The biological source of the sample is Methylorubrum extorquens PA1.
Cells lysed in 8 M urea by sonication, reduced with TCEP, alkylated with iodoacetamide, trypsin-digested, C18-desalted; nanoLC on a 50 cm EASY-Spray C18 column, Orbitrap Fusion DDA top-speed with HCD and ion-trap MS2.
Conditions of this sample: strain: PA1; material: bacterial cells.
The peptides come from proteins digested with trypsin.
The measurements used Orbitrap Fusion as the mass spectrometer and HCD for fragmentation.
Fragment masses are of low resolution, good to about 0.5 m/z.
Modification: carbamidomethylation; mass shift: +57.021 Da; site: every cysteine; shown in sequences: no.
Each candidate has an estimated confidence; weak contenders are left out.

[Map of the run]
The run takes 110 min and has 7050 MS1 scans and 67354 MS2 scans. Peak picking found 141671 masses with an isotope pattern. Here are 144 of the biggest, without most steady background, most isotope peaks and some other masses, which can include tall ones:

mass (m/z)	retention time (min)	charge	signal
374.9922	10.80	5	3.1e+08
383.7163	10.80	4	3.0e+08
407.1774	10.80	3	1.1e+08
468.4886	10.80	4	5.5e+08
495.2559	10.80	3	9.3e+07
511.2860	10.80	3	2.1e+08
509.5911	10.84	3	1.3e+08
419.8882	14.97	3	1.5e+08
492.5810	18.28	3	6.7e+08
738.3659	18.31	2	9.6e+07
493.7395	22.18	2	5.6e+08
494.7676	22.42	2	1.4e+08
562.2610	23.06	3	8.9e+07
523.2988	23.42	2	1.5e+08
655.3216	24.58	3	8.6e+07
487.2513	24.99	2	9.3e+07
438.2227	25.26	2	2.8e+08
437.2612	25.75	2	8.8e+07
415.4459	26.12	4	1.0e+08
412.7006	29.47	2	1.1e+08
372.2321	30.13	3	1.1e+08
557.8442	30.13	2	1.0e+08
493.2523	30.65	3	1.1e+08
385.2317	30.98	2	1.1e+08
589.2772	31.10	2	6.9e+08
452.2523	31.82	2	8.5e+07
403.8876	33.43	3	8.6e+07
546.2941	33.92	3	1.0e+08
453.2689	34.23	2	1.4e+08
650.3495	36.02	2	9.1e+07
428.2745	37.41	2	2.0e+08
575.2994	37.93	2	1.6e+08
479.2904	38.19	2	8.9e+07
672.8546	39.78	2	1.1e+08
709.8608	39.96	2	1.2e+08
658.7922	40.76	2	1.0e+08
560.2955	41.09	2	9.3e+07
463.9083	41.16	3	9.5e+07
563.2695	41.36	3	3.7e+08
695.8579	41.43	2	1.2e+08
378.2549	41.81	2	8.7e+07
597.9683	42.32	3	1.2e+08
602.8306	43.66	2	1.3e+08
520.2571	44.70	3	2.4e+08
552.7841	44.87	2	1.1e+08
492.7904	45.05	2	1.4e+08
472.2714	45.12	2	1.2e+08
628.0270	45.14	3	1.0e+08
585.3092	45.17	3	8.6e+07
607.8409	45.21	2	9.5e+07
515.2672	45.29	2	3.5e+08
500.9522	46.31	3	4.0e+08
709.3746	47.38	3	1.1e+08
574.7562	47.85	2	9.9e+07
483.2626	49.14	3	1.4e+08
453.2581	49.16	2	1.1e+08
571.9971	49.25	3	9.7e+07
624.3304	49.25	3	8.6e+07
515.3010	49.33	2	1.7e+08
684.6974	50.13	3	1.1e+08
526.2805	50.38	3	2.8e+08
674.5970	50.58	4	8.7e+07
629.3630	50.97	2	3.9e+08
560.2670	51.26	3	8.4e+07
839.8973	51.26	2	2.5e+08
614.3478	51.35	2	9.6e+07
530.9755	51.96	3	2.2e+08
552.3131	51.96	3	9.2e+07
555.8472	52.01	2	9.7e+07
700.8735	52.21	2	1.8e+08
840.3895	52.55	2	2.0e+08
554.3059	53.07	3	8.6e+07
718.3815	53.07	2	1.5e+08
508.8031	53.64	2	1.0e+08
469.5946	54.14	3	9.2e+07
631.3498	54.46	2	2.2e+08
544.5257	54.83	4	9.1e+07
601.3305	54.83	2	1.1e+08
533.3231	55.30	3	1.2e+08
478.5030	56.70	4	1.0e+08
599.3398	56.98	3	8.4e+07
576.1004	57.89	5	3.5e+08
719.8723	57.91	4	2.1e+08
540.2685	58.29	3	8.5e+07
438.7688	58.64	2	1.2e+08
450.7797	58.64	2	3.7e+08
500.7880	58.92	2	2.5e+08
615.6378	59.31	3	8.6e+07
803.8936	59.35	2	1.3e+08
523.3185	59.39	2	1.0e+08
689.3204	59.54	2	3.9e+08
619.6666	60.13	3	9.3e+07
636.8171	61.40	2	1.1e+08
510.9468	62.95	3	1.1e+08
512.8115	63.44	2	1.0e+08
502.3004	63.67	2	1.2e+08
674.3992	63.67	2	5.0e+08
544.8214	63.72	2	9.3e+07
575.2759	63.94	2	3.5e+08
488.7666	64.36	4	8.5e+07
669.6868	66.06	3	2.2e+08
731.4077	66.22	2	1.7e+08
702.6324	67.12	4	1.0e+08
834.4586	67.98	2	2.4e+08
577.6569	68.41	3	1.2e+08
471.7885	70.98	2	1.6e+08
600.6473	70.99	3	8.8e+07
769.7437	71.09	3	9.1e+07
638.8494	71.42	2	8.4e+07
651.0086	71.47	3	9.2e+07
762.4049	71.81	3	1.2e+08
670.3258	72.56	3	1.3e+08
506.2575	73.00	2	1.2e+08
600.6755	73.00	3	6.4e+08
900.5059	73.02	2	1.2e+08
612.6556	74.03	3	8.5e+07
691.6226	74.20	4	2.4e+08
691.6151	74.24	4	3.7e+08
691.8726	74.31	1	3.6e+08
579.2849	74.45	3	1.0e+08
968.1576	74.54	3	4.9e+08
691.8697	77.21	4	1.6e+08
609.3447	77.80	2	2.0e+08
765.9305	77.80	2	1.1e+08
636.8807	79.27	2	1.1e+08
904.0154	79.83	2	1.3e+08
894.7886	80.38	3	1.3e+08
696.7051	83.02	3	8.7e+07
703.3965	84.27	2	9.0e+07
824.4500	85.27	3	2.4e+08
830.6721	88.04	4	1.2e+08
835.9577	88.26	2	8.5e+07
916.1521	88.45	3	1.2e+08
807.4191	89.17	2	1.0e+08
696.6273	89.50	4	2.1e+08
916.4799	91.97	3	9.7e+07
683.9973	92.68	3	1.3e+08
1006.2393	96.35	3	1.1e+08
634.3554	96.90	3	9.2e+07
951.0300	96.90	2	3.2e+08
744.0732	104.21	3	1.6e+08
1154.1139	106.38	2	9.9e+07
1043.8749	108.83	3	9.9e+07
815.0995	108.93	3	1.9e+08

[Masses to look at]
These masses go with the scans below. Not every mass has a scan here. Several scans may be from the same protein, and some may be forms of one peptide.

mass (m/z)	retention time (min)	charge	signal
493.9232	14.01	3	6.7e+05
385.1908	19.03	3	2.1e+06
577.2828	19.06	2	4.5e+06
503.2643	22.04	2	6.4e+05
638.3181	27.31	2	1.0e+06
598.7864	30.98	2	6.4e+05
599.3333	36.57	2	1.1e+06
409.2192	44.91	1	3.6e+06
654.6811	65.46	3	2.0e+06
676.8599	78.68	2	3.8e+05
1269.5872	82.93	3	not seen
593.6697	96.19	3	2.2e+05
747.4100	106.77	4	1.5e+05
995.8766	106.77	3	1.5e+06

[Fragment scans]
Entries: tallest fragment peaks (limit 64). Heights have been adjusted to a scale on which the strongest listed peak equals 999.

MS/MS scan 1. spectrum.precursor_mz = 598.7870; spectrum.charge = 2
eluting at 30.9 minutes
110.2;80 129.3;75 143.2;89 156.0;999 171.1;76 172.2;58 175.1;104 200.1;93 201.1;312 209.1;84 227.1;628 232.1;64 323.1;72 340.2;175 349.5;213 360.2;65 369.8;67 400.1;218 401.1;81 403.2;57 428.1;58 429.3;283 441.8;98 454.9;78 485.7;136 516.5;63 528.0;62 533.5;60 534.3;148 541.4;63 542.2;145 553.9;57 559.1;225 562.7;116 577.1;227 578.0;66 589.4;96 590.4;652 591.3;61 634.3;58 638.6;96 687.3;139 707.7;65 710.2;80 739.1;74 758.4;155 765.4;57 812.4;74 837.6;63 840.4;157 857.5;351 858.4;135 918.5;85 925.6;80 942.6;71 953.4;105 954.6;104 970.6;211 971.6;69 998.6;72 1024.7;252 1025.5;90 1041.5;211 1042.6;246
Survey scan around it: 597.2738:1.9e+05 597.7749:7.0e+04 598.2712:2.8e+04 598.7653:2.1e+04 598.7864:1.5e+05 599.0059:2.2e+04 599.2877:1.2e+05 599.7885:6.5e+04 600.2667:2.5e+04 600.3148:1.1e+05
Sequence: [Carbamyl]-RDEDGAAVIAH
Assignment confidence: 60%
From: Lon protease (lon, A0AAX3WQH4, Methylorubrum extorquens), if the peptide is right
Matched peaks: 156.0 y1, 227.1 y2, 340.2 y3, 638.6 y7, 441.8 y9++, 200.1 b1, 559.1 b4, 687.3 b6, 758.4 b7, 857.5 b8, 429.3 b8++, 970.6 b9, 1041.5 b10, 209.1 y2-H2O, 541.4 b4-H2O, 542.2 b4-NH3, 840.4 b8-NH3, 953.4 b9-NH3, 942.6 a9, 110.2 imm. H, 858.4 b8 isotope, 971.6 b9 isotope

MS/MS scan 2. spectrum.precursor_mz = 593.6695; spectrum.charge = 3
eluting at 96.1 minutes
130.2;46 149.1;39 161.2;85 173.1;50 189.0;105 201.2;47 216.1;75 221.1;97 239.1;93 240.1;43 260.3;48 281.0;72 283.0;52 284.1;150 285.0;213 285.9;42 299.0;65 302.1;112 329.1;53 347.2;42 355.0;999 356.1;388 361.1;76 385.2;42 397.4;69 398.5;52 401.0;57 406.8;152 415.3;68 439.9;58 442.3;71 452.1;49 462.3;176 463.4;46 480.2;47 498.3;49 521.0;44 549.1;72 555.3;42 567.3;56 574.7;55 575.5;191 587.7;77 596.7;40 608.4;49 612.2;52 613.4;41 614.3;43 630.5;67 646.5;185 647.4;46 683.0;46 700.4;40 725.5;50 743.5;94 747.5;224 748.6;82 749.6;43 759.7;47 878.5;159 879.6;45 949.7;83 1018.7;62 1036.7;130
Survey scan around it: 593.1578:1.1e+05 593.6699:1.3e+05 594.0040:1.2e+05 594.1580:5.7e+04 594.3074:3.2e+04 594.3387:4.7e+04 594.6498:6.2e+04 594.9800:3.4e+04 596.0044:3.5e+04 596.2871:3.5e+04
Sequence: TSLLTNISAMTALTTLK
Assignment confidence: 99%
From: Flagellin (TK0001_5657, A0A2N9AY27, Methylorubrum extorquens)
Matched peaks: 260.3 y2, 462.3 y4, 575.5 y5, 646.5 y6, 747.5 y7, 878.5 y8, 439.9 y8++, 949.7 y9, 1036.7 y10, 683.0 y13++, 189.0 b2, 302.1 b3, 415.3 b4, 630.5 b6, 743.5 b7, 130.2 y1-NH3, 284.1 b3-H2O, 498.3 b5-H2O, 725.5 b7-H2O, 406.8 b8-H2O++, 161.2 a2, 463.4 y4 isotope, 647.4 y6 isotope, 748.6 y7 isotope, 879.6 y8 isotope

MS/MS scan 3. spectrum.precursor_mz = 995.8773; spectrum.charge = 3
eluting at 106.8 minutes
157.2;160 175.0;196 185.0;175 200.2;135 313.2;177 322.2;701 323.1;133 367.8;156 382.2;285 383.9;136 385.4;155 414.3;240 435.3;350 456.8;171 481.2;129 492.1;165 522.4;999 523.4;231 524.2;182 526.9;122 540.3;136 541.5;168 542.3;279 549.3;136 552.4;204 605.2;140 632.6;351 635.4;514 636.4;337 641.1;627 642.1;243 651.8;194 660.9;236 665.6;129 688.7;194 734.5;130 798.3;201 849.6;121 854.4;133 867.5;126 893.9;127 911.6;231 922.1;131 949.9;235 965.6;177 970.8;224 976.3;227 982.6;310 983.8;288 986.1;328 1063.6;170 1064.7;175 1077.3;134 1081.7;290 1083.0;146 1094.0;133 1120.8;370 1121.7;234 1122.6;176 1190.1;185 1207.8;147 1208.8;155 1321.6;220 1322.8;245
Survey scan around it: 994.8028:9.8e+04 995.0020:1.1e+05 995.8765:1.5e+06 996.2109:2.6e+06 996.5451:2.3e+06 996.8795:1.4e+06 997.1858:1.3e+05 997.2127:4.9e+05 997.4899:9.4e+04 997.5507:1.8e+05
Sequence: ALQTQQQLAVQALSIANSGSQNVLSLFR
Assignment confidence: 99%
From: Flagellin (TK0001_5657, A0A2N9AY27, Methylorubrum extorquens)
Matched peaks: 175.0 y1, 322.2 y2, 435.3 y3, 522.4 y4, 635.4 y5, 734.5 y6, 367.8 y6++, 1063.6 y9, 1120.8 y10, 1207.8 y11, 185.0 b2, 313.2 b3, 414.3 b4, 542.3 b5, 911.6 b8, 982.6 b9, 1081.7 b10, 641.1 b12++, 965.6 b9-NH3, 523.4 y4 isotope, 1121.7 y10 isotope

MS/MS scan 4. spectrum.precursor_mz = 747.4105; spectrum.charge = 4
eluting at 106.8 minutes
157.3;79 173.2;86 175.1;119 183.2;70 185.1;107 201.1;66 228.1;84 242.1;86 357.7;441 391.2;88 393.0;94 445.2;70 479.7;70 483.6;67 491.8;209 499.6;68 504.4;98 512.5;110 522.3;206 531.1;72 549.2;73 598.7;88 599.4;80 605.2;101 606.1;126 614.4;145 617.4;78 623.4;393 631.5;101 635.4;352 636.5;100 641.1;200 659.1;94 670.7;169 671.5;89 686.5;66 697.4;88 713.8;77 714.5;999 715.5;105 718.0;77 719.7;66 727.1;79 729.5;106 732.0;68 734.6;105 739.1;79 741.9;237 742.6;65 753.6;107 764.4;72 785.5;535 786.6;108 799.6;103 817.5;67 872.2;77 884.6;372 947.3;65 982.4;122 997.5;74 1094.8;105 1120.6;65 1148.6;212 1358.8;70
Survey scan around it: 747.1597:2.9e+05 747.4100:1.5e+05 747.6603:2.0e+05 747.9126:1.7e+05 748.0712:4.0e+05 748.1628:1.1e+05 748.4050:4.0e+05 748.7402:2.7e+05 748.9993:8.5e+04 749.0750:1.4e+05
Sequence: ALQTQQQLAVQALSIANSGSQNVLSLFR picked at isotope +1
Assignment confidence: 90%
From: Flagellin (TK0001_5657, A0A2N9AY27, Methylorubrum extorquens)
Matched peaks: 175.1 y1, 522.3 y4, 635.4 y5, 734.6 y6, 1120.6 y10, 753.6 y14++, 1094.8 y21++, 185.1 b2, 982.4 b9, 491.8 b9++, 504.4 y4-H2O, 617.4 y5-H2O, 732.0 b14-H2O++, 636.5 y5 isotope

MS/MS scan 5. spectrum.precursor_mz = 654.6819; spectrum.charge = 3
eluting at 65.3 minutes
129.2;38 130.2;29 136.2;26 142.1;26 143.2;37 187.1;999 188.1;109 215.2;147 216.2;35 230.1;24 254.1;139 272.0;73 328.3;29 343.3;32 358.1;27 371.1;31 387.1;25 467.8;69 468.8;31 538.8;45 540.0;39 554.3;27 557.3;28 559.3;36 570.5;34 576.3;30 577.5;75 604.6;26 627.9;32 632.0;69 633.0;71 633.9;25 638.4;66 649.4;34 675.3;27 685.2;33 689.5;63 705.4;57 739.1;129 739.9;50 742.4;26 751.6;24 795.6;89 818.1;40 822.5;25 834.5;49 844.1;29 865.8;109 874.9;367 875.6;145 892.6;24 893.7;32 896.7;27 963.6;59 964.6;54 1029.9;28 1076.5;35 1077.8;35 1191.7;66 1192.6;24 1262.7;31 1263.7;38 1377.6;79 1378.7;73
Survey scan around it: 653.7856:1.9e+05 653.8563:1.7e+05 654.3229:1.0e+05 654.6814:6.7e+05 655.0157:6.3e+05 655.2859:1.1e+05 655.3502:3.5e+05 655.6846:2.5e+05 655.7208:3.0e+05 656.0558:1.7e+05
Sequence: TIGTLVDADIEEESTKLK
Assignment confidence: 99%
From: Flagellin (TK0001_5657, A0A2N9AY27, Methylorubrum extorquens)
Matched peaks: 576.3 y5, 705.4 y6, 834.5 y7, 963.6 y8, 1076.5 y9, 538.8 y9++, 1191.7 y10, 1262.7 y11, 632.0 y11++, 1377.6 y12, 689.5 y12++, 739.1 y13++, 795.6 y14++, 874.9 y16++, 215.2 b2, 129.2 y1-H2O, 254.1 b3-H2O, 187.1 a2, 865.8 y16-H2O++ or y16-NH3++, 1192.6 y10 isotope, 1378.7 y12 isotope

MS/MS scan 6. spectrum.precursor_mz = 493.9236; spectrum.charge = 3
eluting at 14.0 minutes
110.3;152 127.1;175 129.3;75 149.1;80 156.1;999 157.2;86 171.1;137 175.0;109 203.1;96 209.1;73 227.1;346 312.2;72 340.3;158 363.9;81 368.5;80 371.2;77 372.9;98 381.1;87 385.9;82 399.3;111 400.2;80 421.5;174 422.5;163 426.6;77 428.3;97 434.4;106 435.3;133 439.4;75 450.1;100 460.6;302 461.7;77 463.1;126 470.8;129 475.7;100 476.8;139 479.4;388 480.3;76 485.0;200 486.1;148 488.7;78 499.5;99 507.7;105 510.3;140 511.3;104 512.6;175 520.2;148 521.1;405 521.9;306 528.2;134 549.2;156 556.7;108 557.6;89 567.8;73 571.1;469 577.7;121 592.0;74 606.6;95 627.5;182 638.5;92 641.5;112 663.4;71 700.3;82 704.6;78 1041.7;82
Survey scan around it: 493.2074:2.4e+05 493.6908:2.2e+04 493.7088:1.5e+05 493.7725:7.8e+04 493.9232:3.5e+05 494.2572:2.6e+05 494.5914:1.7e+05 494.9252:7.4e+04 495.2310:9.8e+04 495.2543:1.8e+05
Sequence: TPKRDEDGAAVIAH
Assignment confidence: 99%
From: Lon protease (lon, A0AAX3WQH4, Methylorubrum extorquens)
Matched peaks: 156.1 y1, 227.1 y2, 340.3 y3, 439.4 y4, 510.3 y5, 638.5 y7, 499.5 y10++, 577.7 y11++, 641.5 y12++, 460.6 y13+++, 450.1 b8++, 1041.7 b10, 521.1 b10++, 571.1 b11++, 381.1 b11+++, 627.5 b12++, 209.1 y2-H2O, 368.5 y8-H2O++, 476.8 b9-H2O++, 110.3 imm. H

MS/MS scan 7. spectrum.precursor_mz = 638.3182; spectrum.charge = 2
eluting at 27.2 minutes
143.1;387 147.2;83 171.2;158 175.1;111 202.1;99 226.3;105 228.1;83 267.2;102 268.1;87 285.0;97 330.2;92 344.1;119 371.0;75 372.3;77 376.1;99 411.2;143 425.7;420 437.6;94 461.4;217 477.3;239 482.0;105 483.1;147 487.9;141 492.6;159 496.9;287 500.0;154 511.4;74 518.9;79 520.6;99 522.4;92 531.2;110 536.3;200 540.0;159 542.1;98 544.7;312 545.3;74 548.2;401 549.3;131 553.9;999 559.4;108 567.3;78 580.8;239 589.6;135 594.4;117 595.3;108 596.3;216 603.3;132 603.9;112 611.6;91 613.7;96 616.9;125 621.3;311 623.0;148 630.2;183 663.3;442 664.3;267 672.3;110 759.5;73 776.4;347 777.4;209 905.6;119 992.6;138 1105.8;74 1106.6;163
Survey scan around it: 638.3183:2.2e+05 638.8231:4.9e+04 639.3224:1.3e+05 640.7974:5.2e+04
Sequence: GINSQLDATSNR
Assignment confidence: 99%
From: Flagellin (TK0001_5657, A0A2N9AY27, Methylorubrum extorquens)
Matched peaks: 175.1 y1, 376.1 y3, 477.3 y4, 548.2 y5, 663.3 y6, 776.4 y7, 171.2 b2, 285.0 b3, 372.3 b4, 759.5 y7-NH3, 267.2 b3-H2O, 596.3 b6-NH3, 143.1 a2, 344.1 a4, 549.3 y5 isotope, 777.4 y7 isotope

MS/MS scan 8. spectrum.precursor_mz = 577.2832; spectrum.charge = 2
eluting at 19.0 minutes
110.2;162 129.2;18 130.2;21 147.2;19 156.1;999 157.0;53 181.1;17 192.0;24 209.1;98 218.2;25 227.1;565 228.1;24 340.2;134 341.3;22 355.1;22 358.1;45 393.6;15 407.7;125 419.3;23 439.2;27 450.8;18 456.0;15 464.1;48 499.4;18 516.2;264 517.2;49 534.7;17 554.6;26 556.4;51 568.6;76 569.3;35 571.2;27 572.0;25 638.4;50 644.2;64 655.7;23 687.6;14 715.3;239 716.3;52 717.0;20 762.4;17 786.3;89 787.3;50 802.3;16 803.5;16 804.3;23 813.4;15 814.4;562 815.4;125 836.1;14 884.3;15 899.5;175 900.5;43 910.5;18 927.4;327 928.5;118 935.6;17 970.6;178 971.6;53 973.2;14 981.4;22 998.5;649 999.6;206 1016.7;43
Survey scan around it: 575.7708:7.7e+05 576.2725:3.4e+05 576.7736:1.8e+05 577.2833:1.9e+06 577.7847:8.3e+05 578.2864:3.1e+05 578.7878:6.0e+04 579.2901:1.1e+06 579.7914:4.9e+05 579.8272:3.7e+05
Against scan 6, this peptide measures about 326.20 Da lighter. The peaks in common include that scan's y1, y2, y3, y4 and y7. Moved by the same mass, divided by the ion's charge: that scan's b10 to 715.3 (b7 here), b11++ to 407.7 (b8++ here).
Sequence: RDEDGAAVIAH
Assignment confidence: 99%
From: Lon protease (lon, A0AAX3WQH4, Methylorubrum extorquens)
Matched peaks: 156.1 y1, 227.1 y2, 340.2 y3, 439.2 y4, 638.4 y7, 516.2 b4, 644.2 b6, 715.3 b7, 814.4 b8, 407.7 b8++, 927.4 b9, 998.5 b10, 209.1 y2-H2O, 981.4 b10-NH3, 786.3 a8, 899.5 a9, 110.2 imm. H, 517.2 b4 isotope, 716.3 b7 isotope, 815.4 b8 isotope, 928.5 b9 isotope, 999.6 b10 isotope

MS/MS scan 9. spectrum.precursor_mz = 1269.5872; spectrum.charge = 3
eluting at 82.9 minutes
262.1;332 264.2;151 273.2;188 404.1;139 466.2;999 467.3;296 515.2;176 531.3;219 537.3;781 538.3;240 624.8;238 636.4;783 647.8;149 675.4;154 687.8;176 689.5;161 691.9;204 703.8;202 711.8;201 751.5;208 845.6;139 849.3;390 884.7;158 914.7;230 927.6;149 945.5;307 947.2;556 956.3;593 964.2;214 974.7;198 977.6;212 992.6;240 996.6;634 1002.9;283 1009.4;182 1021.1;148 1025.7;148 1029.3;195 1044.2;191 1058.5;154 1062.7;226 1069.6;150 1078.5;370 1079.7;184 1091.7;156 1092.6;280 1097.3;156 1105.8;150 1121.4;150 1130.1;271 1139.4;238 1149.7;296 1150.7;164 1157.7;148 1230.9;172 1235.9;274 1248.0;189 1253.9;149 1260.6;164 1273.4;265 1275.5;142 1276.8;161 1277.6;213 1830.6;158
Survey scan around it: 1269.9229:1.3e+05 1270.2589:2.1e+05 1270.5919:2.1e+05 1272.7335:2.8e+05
Sequence: ATSDSSTSSGQNWLSVNSSPTNTGYQATQNVVAGFSR
Assignment confidence: 90%
From: Flagellin (TK0001_5657, A0A2N9AY27, Methylorubrum extorquens)
Matched peaks: 262.1 y2, 466.2 y4, 537.3 y5, 636.4 y6, 849.3 y8, 977.6 y9, 1078.5 y10, 1277.6 y12, 956.3 y18++, 1009.4 b11, 1260.6 y12-NH3, 947.2 y18-H2O++, 531.3 b6-H2O, 1149.7 y11 or y22++, 467.3 y4 isotope, 538.3 y5 isotope, 1079.7 y10 isotope

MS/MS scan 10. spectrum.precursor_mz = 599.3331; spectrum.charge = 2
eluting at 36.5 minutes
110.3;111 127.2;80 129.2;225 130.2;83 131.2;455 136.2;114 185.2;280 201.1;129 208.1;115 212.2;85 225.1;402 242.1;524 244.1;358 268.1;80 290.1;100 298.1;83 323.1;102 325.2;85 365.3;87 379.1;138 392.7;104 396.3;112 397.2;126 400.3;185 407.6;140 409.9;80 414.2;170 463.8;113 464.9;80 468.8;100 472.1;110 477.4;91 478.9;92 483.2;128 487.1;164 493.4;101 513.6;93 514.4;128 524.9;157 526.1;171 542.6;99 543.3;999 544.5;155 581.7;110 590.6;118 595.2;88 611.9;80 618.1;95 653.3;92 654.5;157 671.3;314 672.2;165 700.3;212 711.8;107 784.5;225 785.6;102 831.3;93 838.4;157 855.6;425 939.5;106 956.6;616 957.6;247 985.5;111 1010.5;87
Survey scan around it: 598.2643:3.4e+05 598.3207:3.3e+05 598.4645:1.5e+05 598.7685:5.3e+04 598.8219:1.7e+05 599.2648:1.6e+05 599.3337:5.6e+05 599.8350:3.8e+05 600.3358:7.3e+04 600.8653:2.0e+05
Sequence: LQTALQPGVDR
Assignment confidence: 99%
From: Flagellin (TK0001_5657, A0A2N9AY27, Methylorubrum extorquens)
Matched peaks: 290.1 y2, 543.3 y5, 671.3 y6, 784.5 y7, 392.7 y7++, 855.6 y8, 956.6 y9, 478.9 y9++, 242.1 b2, 414.2 b4, 653.3 y6-H2O, 838.4 y8-NH3, 225.1 b2-NH3, 325.2 b3-H2O, 396.3 b4-H2O, 397.2 b4-NH3, 590.6 p-H2O++, 672.2 y6 isotope, 785.6 y7 isotope, 957.6 y9 isotope

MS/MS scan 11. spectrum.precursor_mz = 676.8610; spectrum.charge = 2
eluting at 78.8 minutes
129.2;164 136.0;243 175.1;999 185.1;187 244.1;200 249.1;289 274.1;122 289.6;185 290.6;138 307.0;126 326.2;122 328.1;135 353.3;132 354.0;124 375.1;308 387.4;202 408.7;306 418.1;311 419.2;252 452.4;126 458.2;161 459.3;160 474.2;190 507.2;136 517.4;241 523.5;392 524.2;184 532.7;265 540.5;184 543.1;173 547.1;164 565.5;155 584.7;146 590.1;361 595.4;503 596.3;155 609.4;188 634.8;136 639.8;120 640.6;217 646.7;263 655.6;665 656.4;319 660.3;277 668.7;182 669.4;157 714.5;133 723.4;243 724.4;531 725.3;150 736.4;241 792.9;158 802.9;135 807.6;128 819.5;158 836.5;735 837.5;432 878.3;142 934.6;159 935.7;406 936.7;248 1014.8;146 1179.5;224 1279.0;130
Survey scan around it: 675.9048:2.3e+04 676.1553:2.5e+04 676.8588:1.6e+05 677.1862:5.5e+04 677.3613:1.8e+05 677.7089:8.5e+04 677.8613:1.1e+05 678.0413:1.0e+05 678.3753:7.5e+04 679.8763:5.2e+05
Sequence: [Carbamyl]-MDQVLQHALVR
Assignment confidence: 80%
From: Lon protease (lon, A0AAX3WQH4, Methylorubrum extorquens), if the peptide is right
Matched peaks: 274.1 y2, 387.4 y3, 458.2 y4, 595.4 y5, 723.4 y6, 836.5 y7, 935.7 y8, 418.1 b3, 540.5 b9++, 819.5 y7-NH3, 878.3 b7-NH3, 175.1 b1 or y1, 590.1 y10++ or b10++, 596.3 y5 isotope, 837.5 y7 isotope, 936.7 y8 isotope

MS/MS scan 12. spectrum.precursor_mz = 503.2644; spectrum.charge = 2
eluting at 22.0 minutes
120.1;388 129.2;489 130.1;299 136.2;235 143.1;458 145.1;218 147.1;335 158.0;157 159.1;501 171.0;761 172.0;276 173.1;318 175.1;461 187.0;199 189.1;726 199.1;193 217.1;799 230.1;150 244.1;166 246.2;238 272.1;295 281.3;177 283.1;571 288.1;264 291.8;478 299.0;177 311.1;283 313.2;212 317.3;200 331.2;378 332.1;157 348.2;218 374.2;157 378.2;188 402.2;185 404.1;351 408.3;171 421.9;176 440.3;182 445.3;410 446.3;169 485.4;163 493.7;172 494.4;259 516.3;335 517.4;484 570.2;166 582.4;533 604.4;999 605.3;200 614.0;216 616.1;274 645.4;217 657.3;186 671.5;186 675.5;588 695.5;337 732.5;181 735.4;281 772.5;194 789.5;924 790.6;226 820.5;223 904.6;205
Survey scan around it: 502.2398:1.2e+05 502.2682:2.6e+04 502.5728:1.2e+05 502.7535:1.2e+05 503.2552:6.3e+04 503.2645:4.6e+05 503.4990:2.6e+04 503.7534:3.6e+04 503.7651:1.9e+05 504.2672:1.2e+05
Sequence: TDNASLSAVK
Assignment confidence: 99%
From: Flagellin (TK0001_5657, A0A2N9AY27, Methylorubrum extorquens)
Matched peaks: 147.1 y1, 246.2 y2, 317.3 y3, 404.1 y4, 517.4 y5, 604.4 y6, 675.5 y7, 789.5 y8, 904.6 y9, 217.1 b2, 331.2 b3, 402.2 b4, 129.2 y1-H2O, 199.1 b2-H2O, 313.2 b3-H2O, 189.1 a2, 374.2 a4, 494.4 p-H2O++, 605.3 y6 isotope, 790.6 y8 isotope

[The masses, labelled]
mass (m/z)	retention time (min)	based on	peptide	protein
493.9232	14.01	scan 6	TPKRDEDGAAVIAH	lon
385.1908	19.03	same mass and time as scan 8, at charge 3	RDEDGAAVIAH	lon
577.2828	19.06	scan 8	RDEDGAAVIAH	lon
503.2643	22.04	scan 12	TDNASLSAVK	Flagellin (A0A2N9AY27)
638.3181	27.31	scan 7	GINSQLDATSNR	Flagellin (A0A2N9AY27)
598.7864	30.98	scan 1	[Carbamyl]-RDEDGAAVIAH (uncertain)	lon, if the peptide is right
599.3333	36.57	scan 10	LQTALQPGVDR	Flagellin (A0A2N9AY27)
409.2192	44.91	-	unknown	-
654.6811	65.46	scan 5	TIGTLVDADIEEESTKLK	Flagellin (A0A2N9AY27)
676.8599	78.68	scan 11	[Carbamyl]-MDQVLQHALVR (uncertain)	lon, if the peptide is right
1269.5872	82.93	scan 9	ATSDSSTSSGQNWLSVNSSPTNTGYQATQNVVAGFSR	Flagellin (A0A2N9AY27)
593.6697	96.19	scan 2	TSLLTNISAMTALTTLK	Flagellin (A0A2N9AY27)
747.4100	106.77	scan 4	ALQTQQQLAVQALSIANSGSQNVLSLFR picked at isotope +1	Flagellin (A0A2N9AY27)
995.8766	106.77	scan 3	ALQTQQQLAVQALSIANSGSQNVLSLFR	Flagellin (A0A2N9AY27)

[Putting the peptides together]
- Scans 2, 3, 4, 5, 7, 9, 10 and 12: 7 peptides of Flagellin (TK0001_5657, A0A2N9AY27, Methylorubrum extorquens). These scans cover residues 2-30, 55-64, 95-105, 121-157 and 540-585 of its 585 residues.
- Scans 6 and 8: 2 peptides of Lon protease (lon, A0AAX3WQH4, Methylorubrum extorquens). These scans cover residues 793-806 of its 806 residues. Scans 1 and 11 may belong here too.